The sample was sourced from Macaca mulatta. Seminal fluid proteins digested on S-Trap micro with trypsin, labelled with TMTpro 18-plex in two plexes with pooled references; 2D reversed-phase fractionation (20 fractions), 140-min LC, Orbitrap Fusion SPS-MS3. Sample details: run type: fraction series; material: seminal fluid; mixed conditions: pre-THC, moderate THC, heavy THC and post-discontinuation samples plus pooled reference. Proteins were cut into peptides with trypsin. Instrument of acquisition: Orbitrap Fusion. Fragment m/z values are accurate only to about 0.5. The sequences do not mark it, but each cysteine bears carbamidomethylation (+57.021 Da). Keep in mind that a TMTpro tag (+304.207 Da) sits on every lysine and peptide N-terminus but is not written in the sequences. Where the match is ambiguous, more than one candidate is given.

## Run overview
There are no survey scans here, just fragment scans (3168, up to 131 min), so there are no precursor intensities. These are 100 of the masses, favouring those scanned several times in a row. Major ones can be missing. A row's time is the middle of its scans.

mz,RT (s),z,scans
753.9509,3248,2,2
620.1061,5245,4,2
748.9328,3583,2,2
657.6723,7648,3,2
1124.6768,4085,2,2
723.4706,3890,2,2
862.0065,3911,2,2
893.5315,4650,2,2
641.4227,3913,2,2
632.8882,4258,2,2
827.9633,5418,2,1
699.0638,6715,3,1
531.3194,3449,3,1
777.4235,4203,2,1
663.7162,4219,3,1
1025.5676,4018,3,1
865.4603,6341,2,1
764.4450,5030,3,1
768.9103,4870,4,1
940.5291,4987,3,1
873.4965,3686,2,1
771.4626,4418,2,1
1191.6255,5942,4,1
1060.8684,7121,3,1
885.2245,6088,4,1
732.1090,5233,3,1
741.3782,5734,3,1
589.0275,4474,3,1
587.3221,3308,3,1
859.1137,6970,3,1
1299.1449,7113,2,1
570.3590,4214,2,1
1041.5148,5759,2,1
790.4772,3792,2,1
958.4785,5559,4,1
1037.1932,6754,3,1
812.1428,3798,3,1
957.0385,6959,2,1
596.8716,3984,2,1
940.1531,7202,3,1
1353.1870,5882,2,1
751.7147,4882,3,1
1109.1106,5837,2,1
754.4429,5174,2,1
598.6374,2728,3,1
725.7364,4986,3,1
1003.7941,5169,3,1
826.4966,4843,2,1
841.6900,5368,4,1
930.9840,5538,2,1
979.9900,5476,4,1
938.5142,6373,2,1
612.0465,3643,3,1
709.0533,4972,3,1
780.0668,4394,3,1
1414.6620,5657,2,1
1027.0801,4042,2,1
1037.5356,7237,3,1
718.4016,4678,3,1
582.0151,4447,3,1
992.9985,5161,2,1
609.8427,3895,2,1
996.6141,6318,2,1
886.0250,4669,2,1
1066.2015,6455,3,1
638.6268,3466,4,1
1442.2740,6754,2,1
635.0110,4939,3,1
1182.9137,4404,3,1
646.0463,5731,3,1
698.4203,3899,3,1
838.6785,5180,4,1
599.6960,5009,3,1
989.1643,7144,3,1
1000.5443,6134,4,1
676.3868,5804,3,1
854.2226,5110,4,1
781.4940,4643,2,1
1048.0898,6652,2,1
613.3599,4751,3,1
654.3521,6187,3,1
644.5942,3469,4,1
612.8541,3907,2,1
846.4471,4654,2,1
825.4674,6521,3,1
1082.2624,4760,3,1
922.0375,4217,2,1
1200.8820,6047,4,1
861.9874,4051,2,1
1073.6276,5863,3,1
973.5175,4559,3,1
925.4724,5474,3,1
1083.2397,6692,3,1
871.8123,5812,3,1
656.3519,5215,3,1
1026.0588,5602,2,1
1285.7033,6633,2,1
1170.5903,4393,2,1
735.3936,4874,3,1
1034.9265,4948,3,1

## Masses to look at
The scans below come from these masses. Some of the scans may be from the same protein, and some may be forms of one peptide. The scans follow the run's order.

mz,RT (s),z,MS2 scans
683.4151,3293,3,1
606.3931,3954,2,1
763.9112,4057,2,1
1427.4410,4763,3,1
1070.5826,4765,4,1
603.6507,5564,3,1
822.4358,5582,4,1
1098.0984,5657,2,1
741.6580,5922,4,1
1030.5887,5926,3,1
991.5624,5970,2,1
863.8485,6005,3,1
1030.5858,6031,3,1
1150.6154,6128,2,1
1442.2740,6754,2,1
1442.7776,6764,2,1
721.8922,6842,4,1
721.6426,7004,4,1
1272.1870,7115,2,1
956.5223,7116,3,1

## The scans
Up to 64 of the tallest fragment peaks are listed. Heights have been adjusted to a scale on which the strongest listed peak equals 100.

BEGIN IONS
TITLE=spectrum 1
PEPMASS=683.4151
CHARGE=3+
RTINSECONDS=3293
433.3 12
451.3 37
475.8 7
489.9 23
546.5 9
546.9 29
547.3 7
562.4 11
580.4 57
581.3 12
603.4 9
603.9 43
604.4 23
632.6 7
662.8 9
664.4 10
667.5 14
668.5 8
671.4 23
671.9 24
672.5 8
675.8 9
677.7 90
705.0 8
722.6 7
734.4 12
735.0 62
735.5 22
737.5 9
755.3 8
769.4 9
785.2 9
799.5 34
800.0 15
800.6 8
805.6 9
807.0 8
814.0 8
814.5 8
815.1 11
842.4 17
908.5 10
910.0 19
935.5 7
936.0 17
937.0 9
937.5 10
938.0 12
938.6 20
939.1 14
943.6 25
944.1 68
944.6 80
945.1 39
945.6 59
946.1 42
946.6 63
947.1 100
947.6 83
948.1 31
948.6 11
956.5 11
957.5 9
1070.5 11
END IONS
Peak labels:
451.3 y1
580.4 y2
842.4 y4
956.5 y5
1070.5 y6
737.5 b1
489.9 b3^2
546.9 b4^2
603.9 b5^2
735.0 b7^2
799.5 b8^2
562.4 y2-18
433.3 y1-18 or b2^2
677.7 prec-18^3
581.3 y2 isotope
Peptide candidates:
  KQINNYVEK: 0.99
From: Alpha-1-antitrypsin (SERPINA1, F6U0C8)

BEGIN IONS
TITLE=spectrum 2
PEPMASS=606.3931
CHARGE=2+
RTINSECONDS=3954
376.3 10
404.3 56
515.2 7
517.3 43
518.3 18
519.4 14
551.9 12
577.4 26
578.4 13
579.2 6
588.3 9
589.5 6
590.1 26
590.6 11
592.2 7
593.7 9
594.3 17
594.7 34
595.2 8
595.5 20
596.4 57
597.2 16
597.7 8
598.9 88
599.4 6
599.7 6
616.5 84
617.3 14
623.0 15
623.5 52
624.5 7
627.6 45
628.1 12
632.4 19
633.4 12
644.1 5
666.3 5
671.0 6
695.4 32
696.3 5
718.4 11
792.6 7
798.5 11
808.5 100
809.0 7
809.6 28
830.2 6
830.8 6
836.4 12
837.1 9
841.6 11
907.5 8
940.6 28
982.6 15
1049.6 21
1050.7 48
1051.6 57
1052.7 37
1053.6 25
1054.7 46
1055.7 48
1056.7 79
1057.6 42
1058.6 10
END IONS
Peak labels:
596.4 y5
695.4 y6
808.5 y7
404.3 b1
517.3 b2
616.5 b3
841.6 b5
940.6 b6
599.4 b3-17
376.3 a1
588.3 a3
518.3 b2 isotope
597.2 y5 isotope
617.3 b3 isotope
696.3 y6 isotope
Peptide candidates:
  VLVPQVPR: 0.99
From: Alpha-1,6-mannosyl-glycoprotein 2-beta-N-acetylglucosaminyltransferase (MGAT2, G7MXP7)

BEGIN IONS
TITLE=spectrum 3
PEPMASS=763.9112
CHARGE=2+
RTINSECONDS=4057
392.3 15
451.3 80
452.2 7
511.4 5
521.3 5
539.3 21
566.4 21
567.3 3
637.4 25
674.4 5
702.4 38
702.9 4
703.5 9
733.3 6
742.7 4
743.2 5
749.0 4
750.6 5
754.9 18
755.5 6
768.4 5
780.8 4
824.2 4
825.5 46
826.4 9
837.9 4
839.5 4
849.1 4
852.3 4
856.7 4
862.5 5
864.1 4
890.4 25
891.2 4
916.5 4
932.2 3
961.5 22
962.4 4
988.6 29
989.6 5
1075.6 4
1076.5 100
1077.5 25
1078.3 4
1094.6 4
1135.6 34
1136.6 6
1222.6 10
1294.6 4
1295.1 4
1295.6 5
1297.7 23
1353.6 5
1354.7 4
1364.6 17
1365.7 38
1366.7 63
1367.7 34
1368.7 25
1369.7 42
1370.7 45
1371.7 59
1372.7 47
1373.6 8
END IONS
Peak labels:
451.3 y1
566.4 y2
637.4 y3
768.4 y4
825.5 y5
988.6 y6
1135.6 y7
392.3 b1
539.3 b2
702.4 b3
890.4 b5
961.5 b6
1076.5 b7
521.3 b2-18
511.4 a2
674.4 a3
862.5 a5
754.9 prec-18^2
452.2 y1 isotope
567.3 y2 isotope
826.4 y5 isotope
962.4 b6 isotope
989.6 y6 isotope
1077.5 b7 isotope
1136.6 y7 isotope
Peptide candidates:
  SFYGMADK: 0.99
From: Alpha-1,6-mannosyl-glycoprotein 2-beta-N-acetylglucosaminyltransferase (MGAT2, G7MXP7)

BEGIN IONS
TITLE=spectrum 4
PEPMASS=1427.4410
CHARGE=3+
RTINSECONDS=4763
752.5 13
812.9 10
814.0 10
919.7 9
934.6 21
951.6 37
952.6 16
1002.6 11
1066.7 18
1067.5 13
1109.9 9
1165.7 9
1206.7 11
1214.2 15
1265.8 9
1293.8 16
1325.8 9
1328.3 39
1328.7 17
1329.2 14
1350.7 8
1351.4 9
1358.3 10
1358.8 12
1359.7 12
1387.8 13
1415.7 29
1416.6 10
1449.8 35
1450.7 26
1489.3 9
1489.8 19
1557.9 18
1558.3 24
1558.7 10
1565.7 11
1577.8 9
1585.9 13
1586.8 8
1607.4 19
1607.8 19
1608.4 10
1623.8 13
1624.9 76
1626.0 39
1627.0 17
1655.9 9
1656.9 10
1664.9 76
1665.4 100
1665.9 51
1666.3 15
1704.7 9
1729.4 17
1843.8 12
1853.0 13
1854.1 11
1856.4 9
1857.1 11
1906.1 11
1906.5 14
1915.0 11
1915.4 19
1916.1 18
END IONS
Peak labels:
752.5 y4
951.6 y6
1066.7 y7
1165.7 y8
1449.8 y10
1214.2 y16^2
1328.3 y18^2
1585.9 y22^2
1109.9 b4
1265.8 b5
1624.9 b8
812.9 b8^2
1853.0 b10
1293.8 b14^2
1358.3 b15^2
1415.7 b16^2
1489.3 b17^2
1557.9 b18^2
1607.4 b19^2
1664.9 b20^2
1915.4 b25^2
934.6 y6-17
1655.9 b20-18^2
1856.4 b24-18^2
1906.1 b11-18 or b25-18^2
1067.5 y7 isotope
1450.7 y10 isotope
1626.0 b8 isotope
1854.1 b10 isotope
Peptide candidates:
  GKWERPFDVEATKEEDFHVDQATTVK with an M+1 precursor: 0.98
From: Alpha-1-antitrypsin (SERPINA1, F6U0C8)

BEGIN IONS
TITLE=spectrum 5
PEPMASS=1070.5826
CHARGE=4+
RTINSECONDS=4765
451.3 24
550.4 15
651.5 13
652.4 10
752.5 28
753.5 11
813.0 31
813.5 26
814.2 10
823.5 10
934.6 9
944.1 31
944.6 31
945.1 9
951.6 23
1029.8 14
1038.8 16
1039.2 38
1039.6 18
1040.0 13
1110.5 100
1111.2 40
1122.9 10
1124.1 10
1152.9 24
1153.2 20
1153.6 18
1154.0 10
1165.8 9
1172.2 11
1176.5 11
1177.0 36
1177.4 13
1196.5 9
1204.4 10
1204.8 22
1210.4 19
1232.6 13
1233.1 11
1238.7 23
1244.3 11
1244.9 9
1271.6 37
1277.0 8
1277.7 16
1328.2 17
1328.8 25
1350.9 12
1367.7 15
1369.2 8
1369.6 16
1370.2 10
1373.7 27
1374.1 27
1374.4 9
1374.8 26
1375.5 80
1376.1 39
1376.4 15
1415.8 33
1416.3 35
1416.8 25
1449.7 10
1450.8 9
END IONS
Peak labels:
451.3 y1
550.4 y2
651.5 y3
752.5 y4
823.5 y5
951.6 y6
1165.8 y8
1449.7 y10
1328.2 y18^2
813.0 b8^2
1415.8 b16^2
944.6 b16^3
1039.2 b18^3
1110.5 b20^3
1153.2 b21^3
1177.0 b22^3
934.6 y6-17
753.5 y4 isotope
1450.8 y10 isotope
Peptide candidates:
  GKWERPFDVEATKEEDFHVDQATTVK: 0.90
From: Alpha-1-antitrypsin (SERPINA1, F6U0C8)

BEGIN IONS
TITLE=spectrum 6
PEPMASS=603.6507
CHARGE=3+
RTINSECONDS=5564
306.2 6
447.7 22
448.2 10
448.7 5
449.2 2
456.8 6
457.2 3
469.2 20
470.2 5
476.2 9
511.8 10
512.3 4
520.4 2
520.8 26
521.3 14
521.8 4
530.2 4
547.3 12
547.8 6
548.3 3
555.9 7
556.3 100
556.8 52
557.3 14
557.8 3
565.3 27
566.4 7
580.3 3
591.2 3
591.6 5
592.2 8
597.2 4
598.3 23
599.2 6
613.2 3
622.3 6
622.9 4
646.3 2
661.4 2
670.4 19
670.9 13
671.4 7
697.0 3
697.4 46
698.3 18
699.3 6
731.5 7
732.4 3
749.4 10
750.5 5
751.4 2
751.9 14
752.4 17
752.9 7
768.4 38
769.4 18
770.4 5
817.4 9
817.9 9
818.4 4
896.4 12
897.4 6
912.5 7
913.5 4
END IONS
Peak labels:
306.2 y2
469.2 y3
598.3 y4
697.4 y5
768.4 y6
896.4 y7
530.2 y8^2
622.3 y10^2
565.3 b2
749.4 b4
912.5 b5
520.8 b6^2
556.3 b7^2
752.4 b10^2
817.9 b11^2
580.3 y4-18
731.5 b4-18
511.8 b6-18^2
547.3 b7-18^2 or b2-18
470.2 y3 isotope
566.4 b2 isotope
599.2 y4 isotope
698.3 y5 isotope
732.4 b4-18 isotope
750.5 b4 isotope
769.4 y6 isotope
897.4 y7 isotope
913.5 b5 isotope
Peptide candidates:
  FLPSYQAVEYMR with an M+1 precursor: 0.99
From: N(4)-(Beta-N-acetylglucosaminyl)-L-asparaginase (AGA, H9EXP4)

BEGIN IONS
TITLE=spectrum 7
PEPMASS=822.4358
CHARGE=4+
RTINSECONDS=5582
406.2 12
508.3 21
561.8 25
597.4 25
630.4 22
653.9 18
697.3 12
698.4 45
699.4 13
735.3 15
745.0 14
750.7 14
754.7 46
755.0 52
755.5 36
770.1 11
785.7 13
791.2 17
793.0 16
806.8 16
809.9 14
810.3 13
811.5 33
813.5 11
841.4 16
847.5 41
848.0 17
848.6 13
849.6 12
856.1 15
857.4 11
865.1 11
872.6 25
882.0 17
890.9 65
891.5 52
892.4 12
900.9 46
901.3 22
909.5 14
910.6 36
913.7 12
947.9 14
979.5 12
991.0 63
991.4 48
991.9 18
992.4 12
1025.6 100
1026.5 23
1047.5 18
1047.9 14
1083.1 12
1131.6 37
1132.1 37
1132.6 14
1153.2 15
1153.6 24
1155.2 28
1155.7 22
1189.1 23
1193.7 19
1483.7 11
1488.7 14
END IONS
Peak labels:
630.4 y5
847.5 y15^2
890.9 y16^2
991.0 y18^2
1047.5 y19^2
1083.1 y20^2
1131.6 y21^2
755.0 y21^3
1189.1 y22^2
698.4 b3
811.5 b4
910.6 b5
1025.6 b6
1193.7 b8
882.0 y16-18^2
699.4 b3 isotope
1026.5 b6 isotope
Peptide candidates:
  YVMIVDPAISISGPAGSYRPYDEGLRR: 0.99
From: Lysosomal alpha-glucosidase (GAA, F7AD90)

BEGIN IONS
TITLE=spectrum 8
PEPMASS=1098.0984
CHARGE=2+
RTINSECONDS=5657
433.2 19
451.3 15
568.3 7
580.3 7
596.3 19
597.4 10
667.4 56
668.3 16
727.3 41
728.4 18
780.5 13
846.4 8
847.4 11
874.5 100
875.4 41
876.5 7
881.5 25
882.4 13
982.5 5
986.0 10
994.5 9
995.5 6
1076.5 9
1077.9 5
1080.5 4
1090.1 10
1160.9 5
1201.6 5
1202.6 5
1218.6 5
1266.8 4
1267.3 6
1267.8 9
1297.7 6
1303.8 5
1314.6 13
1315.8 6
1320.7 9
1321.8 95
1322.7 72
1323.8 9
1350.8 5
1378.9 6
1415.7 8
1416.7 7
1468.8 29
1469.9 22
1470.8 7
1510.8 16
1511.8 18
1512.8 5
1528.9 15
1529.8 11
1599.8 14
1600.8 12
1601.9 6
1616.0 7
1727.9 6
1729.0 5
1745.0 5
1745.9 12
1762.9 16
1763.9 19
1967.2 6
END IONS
Peak labels:
451.3 y1
580.3 y2
667.4 y3
780.5 y4
881.5 y5
994.5 y6
1321.8 y9
1468.8 y10
1599.8 y11
1762.9 y12
433.2 b1
596.3 b2
727.3 b3
874.5 b4
1201.6 b7
1314.6 b8
1415.7 b9
1528.9 b10
1616.0 b11
1303.8 y9-18
1745.9 y12-17
1297.7 b8-17
1510.8 b10-18
1511.8 b10-17
1727.9 b12-17
568.3 a2
846.4 a4
597.4 b2 isotope
668.3 y3 isotope
728.4 b3 isotope
875.4 b4 isotope
882.4 y5 isotope
995.5 y6 isotope
1315.8 b8 isotope
1322.7 y9 isotope
1416.7 b9 isotope
1469.9 y10 isotope
1512.8 b10-17 isotope
1529.8 b10 isotope
1600.8 y11 isotope
1729.0 b12-17 isotope
1763.9 y12 isotope
Peptide candidates:
  QYMFPETLTISEK: 0.99
From: Alpha-1,6-mannosyl-glycoprotein 2-beta-N-acetylglucosaminyltransferase (MGAT2, G7MXP7)

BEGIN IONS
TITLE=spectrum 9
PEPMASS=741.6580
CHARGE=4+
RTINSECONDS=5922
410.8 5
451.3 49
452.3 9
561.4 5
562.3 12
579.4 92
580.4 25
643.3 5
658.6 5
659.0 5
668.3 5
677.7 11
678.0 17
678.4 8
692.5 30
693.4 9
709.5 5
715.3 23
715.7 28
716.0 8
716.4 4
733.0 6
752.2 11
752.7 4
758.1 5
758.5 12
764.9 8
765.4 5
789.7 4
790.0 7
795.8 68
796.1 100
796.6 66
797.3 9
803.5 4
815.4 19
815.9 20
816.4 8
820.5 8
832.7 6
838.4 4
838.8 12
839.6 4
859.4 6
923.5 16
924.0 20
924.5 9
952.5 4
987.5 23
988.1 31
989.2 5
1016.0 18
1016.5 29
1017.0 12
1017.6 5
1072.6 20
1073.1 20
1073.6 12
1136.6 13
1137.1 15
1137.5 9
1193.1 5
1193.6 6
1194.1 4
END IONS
Peak labels:
451.3 y1
579.4 y2
692.5 y3
410.8 y4^2
1193.6 b8
715.7 b10^2
764.9 b11^2
815.4 b12^2
987.5 b16^2
1016.5 b17^2
1073.1 b18^2
1137.1 b19^2
1193.1 b20^2
561.4 y2-18
562.3 y2-17
803.5 y4-17
678.4 a4
923.5 b14^2 or a6
452.3 y1 isotope
580.4 y2 isotope
693.4 y3 isotope
Peptide candidates:
  SNTVMNELVHVTSEGAGLQLQK: 0.99
From: Lysosomal alpha-glucosidase (GAA, F7AD90)

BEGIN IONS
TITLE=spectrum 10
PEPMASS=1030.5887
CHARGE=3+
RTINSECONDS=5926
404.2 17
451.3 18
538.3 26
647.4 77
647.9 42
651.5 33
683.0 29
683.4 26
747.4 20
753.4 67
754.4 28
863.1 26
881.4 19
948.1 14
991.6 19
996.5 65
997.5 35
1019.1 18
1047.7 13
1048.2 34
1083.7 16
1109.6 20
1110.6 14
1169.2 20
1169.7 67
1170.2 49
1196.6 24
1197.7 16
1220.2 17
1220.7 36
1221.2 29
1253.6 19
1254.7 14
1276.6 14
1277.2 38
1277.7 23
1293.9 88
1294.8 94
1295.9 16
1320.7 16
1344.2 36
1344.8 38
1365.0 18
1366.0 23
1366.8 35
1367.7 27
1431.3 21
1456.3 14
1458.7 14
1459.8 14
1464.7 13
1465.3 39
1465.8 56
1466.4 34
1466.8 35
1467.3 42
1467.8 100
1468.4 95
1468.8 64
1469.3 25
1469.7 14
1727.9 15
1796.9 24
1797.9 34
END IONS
Peak labels:
451.3 y1
538.3 y2
651.5 y3
1083.7 y4
1293.9 y6
647.4 y6^2
1365.0 y7
683.0 y7^2
747.4 y8^2
991.6 y13^2
1047.7 y14^2
1169.2 y17^2
404.2 b1
753.4 b4
881.4 b6
996.5 b7
1109.6 b8
1196.6 b9
1253.6 b10
1366.8 b11
1467.8 b12
1796.9 b15
1220.2 b18^2
1276.6 b19^2
1320.7 b20^2
754.4 b4 isotope
997.5 b7 isotope
1110.6 b8 isotope
1197.7 b9 isotope
1254.7 b10 isotope
1367.7 b11 isotope
Peptide candidates:
  VFSN(deam)GADLSGITEEAPLKLSK: 0.95
From: Alpha-1-antitrypsin (SERPINA1, F6U0C8)

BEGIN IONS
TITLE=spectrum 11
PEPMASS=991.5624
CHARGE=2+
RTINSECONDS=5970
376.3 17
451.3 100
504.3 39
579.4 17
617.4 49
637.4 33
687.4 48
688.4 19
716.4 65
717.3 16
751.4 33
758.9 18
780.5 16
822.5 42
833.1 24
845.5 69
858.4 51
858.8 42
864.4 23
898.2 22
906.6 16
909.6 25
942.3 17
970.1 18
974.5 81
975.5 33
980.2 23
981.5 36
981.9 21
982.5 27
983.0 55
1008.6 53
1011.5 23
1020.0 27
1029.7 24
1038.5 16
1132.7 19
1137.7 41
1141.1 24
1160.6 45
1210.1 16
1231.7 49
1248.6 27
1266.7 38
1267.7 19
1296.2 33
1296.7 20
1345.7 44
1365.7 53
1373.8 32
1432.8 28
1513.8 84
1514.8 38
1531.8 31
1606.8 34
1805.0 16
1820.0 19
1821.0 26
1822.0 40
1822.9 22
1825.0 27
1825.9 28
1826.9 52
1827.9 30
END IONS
Peak labels:
451.3 y1
637.4 y3
751.4 y4
822.5 y5
1008.6 y6
1137.7 y7
1266.7 y8
1365.7 y9
1606.8 y11
376.3 b1
504.3 b2
617.4 b3
716.4 b4
845.5 b5
974.5 b6
1160.6 b7
1231.7 b8
1345.7 b9
1432.8 b10
1531.8 b11
1248.6 y8-18
1513.8 b11-18
983.0 prec-18^2
717.3 b4 isotope
975.5 b6 isotope
1267.7 y8 isotope
1514.8 b11-18 isotope
Peptide candidates:
  AQLVEEWANSVK: 0.99
From: Neuroserpin (SERPINI1, F6V360)

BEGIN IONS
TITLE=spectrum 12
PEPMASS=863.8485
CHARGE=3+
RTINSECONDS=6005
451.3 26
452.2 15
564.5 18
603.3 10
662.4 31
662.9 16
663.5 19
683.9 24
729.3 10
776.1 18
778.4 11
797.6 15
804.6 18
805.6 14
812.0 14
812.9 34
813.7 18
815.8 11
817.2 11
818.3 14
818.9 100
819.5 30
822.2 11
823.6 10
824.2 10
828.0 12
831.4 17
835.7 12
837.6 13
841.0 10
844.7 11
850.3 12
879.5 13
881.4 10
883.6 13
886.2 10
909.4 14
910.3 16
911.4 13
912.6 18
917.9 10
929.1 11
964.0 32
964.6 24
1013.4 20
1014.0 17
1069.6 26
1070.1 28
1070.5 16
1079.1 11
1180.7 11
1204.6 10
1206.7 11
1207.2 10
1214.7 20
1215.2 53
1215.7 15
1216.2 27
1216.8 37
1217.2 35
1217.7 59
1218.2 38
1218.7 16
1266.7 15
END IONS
Peak labels:
451.3 y1
564.5 y2
778.4 y4
662.4 y6^2
841.0 y9^2
1069.6 y13^2
1266.7 b8
964.0 b11^2
1014.0 b12^2
Peptide candidates:
  FTVEQEIDLKDVLK: 0.99
From: Neuroserpin (SERPINI1, F6V360)

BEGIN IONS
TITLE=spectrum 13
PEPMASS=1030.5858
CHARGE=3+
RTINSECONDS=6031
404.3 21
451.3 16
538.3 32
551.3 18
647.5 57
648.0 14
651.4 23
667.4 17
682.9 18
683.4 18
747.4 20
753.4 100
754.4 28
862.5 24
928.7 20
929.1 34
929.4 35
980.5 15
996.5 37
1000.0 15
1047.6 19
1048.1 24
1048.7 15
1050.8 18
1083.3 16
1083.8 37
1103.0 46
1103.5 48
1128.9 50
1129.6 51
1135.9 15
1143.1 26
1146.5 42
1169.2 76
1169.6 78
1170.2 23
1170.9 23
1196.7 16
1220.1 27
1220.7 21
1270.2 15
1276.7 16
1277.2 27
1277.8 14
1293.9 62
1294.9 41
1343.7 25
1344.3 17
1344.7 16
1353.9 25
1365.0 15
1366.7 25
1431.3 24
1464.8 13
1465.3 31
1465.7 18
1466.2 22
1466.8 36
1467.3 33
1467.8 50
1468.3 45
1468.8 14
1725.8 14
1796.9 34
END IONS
The same precursor as scan 10, but 2 min later. Shared peaks include scan 10's y3, y4, y6, y6^2, y7, y7^2, y14^2 and y17^2.
Peak labels:
451.3 y1
538.3 y2
651.4 y3
1083.8 y4
1293.9 y6
647.5 y6^2
1365.0 y7
682.9 y7^2
862.5 y10^2
1048.1 y14^2
1169.6 y17^2
1270.2 y19^2
1343.7 y20^2
404.3 b1
551.3 b2
753.4 b4
996.5 b7
1366.7 b11
1467.8 b12
1725.8 b14
1796.9 b15
1220.1 b18^2
1277.2 b19^2
1196.7 b9 or y5
754.4 b4 isotope
1294.9 y6 isotope
Peptide candidates:
  VFSN(deam)GADLSGITEEAPLKLSK: 0.95
From: Alpha-1-antitrypsin (SERPINA1, F6U0C8)

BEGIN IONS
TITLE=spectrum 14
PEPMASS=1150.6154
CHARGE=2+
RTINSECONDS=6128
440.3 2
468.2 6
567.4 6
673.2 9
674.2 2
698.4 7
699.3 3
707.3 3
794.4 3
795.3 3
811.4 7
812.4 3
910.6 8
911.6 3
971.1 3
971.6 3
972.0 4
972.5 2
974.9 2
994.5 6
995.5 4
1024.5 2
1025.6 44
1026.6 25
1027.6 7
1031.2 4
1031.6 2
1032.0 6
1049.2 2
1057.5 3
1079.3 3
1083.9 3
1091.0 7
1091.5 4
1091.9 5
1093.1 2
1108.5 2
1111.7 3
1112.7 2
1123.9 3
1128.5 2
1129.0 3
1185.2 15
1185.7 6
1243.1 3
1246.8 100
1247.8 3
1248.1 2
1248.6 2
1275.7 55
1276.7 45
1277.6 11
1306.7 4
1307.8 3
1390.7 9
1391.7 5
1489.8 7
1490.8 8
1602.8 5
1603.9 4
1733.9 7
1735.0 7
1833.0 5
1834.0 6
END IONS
Against scan 7, the neutral mass is about 986.50 Da lighter. The peaks in common include that scan's b3, b4, b5 and b6.
Peak labels:
707.3 y7
794.4 y8
994.5 y10
1275.7 y13
1390.7 y14
1489.8 y15
1602.8 y16
1733.9 y17
1833.0 y18
468.2 b1
567.4 b2
698.4 b3
811.4 b4
910.6 b5
1025.6 b6
1306.7 b9
440.3 a1
699.3 b3 isotope
812.4 b4 isotope
911.6 b5 isotope
995.5 y10 isotope
1026.6 b6 isotope
1276.7 y13 isotope
1307.8 b9 isotope
1391.7 y14 isotope
1490.8 y15 isotope
1603.9 y16 isotope
1735.0 y17 isotope
1834.0 y18 isotope
Peptide candidates:
  YVMIVDPAISISGPAGSYR: 0.99
From: Lysosomal alpha-glucosidase (GAA, F7AD90)

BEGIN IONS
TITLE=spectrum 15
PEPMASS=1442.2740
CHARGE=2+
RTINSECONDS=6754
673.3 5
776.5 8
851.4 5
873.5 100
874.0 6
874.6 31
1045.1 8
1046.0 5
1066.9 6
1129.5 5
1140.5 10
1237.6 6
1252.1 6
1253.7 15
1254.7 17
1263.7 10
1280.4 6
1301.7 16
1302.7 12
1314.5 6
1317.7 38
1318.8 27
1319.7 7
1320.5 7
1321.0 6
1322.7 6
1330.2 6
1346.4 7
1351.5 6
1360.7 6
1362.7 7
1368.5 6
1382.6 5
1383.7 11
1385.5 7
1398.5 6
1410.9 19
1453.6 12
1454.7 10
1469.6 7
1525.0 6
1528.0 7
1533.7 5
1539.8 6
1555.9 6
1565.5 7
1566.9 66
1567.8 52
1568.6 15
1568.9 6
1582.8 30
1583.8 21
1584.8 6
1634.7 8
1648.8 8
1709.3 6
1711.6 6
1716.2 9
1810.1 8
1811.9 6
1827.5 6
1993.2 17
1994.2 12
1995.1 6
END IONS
Peak labels:
776.5 y4
873.5 y5
1317.7 y9
1140.5 b9
1253.7 b10
1382.6 b11
1453.6 b12
1566.9 b13
1993.2 b17-18
1318.8 y9 isotope
1454.7 b12 isotope
1567.8 b13 isotope
1994.2 b17-18 isotope
Peptide candidates:
  GTEAAGAMFLEAIPM(ox)SIPPEVK: 0.90
From: Alpha-1-antitrypsin (SERPINA1, F6U0C8)

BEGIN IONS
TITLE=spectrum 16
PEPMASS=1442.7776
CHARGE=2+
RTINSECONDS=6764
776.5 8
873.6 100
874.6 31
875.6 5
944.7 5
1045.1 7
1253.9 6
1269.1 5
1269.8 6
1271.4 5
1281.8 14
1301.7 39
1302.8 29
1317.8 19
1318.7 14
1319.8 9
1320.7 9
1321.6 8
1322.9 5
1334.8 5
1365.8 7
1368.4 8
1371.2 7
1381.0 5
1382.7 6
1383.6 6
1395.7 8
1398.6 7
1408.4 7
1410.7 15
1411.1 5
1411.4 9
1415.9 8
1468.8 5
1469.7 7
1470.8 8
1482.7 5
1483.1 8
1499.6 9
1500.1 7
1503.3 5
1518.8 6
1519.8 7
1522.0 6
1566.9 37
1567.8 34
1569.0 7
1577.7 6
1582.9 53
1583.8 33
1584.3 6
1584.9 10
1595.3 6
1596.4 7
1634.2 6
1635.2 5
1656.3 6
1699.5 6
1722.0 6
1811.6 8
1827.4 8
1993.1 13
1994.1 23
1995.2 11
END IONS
Peak labels:
776.5 y4
873.6 y5
1301.7 y9
1269.8 b10
1398.6 b11
1469.7 b12
1582.9 b13
1468.8 y11-17
1993.1 b17-18
874.6 y5 isotope
1302.8 y9 isotope
1470.8 b12 isotope
1583.8 b13 isotope
Peptide candidates:
  GTEAAGAM(ox)FLEAIPMSIPPEVK with an M+1 precursor: 0.90
From: Alpha-1-antitrypsin (SERPINA1, F6U0C8)

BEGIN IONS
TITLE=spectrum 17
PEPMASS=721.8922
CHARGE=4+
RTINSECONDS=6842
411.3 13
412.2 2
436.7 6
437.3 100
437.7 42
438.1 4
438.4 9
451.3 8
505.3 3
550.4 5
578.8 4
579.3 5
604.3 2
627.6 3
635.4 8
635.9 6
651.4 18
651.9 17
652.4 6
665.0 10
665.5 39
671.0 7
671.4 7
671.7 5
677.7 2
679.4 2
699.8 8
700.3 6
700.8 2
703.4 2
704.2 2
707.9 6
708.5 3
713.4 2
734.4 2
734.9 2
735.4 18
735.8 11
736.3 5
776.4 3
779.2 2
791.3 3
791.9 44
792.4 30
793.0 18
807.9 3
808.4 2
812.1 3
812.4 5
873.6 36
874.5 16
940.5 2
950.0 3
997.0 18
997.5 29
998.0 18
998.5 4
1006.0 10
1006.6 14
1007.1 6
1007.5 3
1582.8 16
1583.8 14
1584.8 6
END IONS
Peak labels:
451.3 y1
550.4 y2
679.4 y3
776.4 y4
873.6 y5
437.3 y5^2
651.4 y9^2
707.9 y10^2
807.9 y12^2
734.4 b5
791.3 b6
735.4 b12^2
1582.8 b13
791.9 b13^2
1006.0 b17^2
940.5 b16-18^2
997.0 b17-18^2
874.5 y5 isotope
1583.8 b13 isotope
Peptide candidates:
  GTEAAGAM(ox)FLEAIPMSIPPEVK with an M+1 precursor: 0.90
From: Alpha-1-antitrypsin (SERPINA1, F6U0C8)

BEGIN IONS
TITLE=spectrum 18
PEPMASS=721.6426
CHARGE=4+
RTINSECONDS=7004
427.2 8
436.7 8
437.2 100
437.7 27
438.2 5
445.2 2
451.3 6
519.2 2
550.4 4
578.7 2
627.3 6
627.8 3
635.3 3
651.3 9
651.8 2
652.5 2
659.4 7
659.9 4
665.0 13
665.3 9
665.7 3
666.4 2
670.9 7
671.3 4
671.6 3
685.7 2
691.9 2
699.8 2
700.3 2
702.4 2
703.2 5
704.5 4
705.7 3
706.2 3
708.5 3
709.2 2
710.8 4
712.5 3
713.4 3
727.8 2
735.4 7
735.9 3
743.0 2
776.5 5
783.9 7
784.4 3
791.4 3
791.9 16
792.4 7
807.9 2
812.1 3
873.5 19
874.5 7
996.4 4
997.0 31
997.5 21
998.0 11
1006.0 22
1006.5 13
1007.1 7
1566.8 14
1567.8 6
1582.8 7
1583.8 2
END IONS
Peak labels:
451.3 y1
550.4 y2
776.5 y4
873.5 y5
437.2 y5^2
651.3 y9^2
807.9 y12^2
791.4 b6
699.8 b11^2
1582.8 b13
791.9 b13^2
1006.0 b17^2
445.2 b2-18
997.0 b17-18^2
874.5 y5 isotope
1583.8 b13 isotope
Peptide candidates:
  GTEAAGAM(ox)FLEAIPMSIPPEVK: 0.90
From: Alpha-1-antitrypsin (SERPINA1, F6U0C8)

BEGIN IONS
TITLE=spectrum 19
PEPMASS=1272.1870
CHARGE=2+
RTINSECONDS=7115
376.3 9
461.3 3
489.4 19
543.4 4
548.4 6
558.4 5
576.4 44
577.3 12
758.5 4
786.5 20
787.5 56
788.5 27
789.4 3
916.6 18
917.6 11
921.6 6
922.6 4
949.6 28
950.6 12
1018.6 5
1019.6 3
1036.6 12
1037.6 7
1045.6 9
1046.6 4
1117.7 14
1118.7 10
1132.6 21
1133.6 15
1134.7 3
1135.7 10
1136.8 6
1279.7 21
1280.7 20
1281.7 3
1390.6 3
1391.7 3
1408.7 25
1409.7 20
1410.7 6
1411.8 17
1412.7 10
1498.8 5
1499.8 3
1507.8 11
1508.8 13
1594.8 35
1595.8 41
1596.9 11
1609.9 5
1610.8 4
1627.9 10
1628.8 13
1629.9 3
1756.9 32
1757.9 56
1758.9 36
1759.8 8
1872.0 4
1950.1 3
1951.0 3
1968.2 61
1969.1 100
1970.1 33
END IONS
Peak labels:
543.4 y5
787.5 y7
916.6 y8
1045.6 y9
1132.6 y10
1279.7 y11
1408.7 y12
1507.8 y13
1594.8 y14
1757.9 y15
1968.2 y17
376.3 b1
489.4 b2
576.4 b3
786.5 b5
949.6 b6
1036.6 b7
1135.7 b8
1411.8 b10
1498.8 b11
1627.9 b12
1756.9 b13
1390.6 y12-18
1391.7 y12-17
1950.1 y17-18
558.4 b3-18
1018.6 b7-18
1117.7 b8-18
1609.9 b12-18
461.3 a2
548.4 a3
758.5 a5
921.6 a6
577.3 b3 isotope
788.5 y7 isotope
917.6 y8 isotope
950.6 b6 isotope
1019.6 b7-18 isotope
1037.6 b7 isotope
1046.6 y9 isotope
1118.7 b8-18 isotope
1133.6 y10 isotope
1136.8 b8 isotope
1280.7 y11 isotope
1409.7 y12 isotope
1412.7 b10 isotope
1499.8 b11 isotope
1508.8 y13 isotope
1595.8 y14 isotope
1610.8 b12-18 isotope
1628.8 b12 isotope
1758.9 y15 isotope
Peptide candidates:
  ALSPLYSVEFSEEPFGVIVR: 0.99
From: Lysosomal alpha-glucosidase (GAA, F7AD90)

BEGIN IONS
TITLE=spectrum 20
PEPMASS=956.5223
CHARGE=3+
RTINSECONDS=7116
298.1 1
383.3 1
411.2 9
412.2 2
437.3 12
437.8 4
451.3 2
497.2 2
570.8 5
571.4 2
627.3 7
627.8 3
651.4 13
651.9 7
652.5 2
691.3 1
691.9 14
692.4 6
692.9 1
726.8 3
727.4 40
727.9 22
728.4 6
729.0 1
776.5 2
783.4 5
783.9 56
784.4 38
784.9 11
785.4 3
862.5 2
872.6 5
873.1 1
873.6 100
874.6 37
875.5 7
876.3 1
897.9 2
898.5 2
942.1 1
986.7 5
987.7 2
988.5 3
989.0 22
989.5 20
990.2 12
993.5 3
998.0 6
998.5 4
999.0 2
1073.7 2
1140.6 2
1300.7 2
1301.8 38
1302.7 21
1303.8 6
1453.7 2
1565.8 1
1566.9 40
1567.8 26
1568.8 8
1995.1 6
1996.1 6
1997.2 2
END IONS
Compared with scan 15, this peptide measures about 15.99 Da lighter. The peaks in common include that scan's b9, b12, b13, y4 and y5. Shifted by that mass: that scan's y9 to 1301.8.
Peak labels:
451.3 y1
776.5 y4
873.6 y5
437.3 y5^2
986.7 y6
1073.7 y7
1301.8 y9
651.4 y9^2
862.5 b7
993.5 b8
1140.6 b9
570.8 b9^2
691.9 b11^2
1453.7 b12
727.4 b12^2
1566.9 b13
783.9 b13^2
897.9 b15^2
1995.1 b17
998.0 b17^2
989.0 b17-18^2
874.6 y5 isotope
987.7 y6 isotope
1302.7 y9 isotope
1567.8 b13 isotope
1996.1 b17 isotope
Peptide candidates:
  GTEAAGAMFLEAIPMSIPPEVK: 0.90
From: Alpha-1-antitrypsin (SERPINA1, F6U0C8)

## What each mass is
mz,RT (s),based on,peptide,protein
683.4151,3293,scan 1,KQINNYVEK,SERPINA1
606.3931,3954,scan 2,VLVPQVPR,MGAT2
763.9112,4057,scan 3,SFYGMADK,MGAT2
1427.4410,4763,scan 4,GKWERPFDVEATKEEDFHVDQATTVK with an M+1 precursor,SERPINA1
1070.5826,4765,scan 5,GKWERPFDVEATKEEDFHVDQATTVK,SERPINA1
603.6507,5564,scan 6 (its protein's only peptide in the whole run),FLPSYQAVEYMR with an M+1 precursor,AGA (rests on one peptide)
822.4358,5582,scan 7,YVMIVDPAISISGPAGSYRPYDEGLRR,GAA
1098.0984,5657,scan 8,QYMFPETLTISEK,MGAT2
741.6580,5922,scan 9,SNTVMNELVHVTSEGAGLQLQK,GAA
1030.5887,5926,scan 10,VFSN(deam)GADLSGITEEAPLKLSK,SERPINA1
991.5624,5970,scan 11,AQLVEEWANSVK,SERPINI1
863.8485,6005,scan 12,FTVEQEIDLKDVLK,SERPINI1
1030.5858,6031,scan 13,VFSN(deam)GADLSGITEEAPLKLSK,SERPINA1
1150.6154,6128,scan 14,YVMIVDPAISISGPAGSYR,GAA
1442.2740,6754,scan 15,GTEAAGAMFLEAIPM(ox)SIPPEVK,SERPINA1
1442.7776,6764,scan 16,GTEAAGAM(ox)FLEAIPMSIPPEVK with an M+1 precursor,SERPINA1
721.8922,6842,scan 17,GTEAAGAM(ox)FLEAIPMSIPPEVK with an M+1 precursor,SERPINA1
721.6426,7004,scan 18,GTEAAGAM(ox)FLEAIPMSIPPEVK,SERPINA1
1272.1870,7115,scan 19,ALSPLYSVEFSEEPFGVIVR,GAA
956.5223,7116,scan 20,GTEAAGAMFLEAIPMSIPPEVK,SERPINA1

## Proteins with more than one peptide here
- Scans 1, 4, 5, 10, 13, 15, 16, 17, 18 and 20: 4 peptides of Alpha-1-antitrypsin (SERPINA1, F6U0C8). These scans cover residues 219-227, 256-281, 375-395 and 408-429 of its 458 residues.
- Scans 2, 3 and 8: 3 peptides of Alpha-1,6-mannosyl-glycoprotein 2-beta-N-acetylglucosaminyltransferase (MGAT2, G7MXP7). These scans cover residues 299-306, 364-371 and 404-416 of its 447 residues.
- Scans 7, 9, 14 and 19: 4 peptides of Lysosomal alpha-glucosidase (GAA, F7AD90). These scans cover residues 204-223, 438-464 and 882-903 of its 952 residues.
- Scans 11 and 12: 2 peptides of Neuroserpin (SERPINI1, F6V360). These scans cover residues 273-284 and 295-308 of its 410 residues.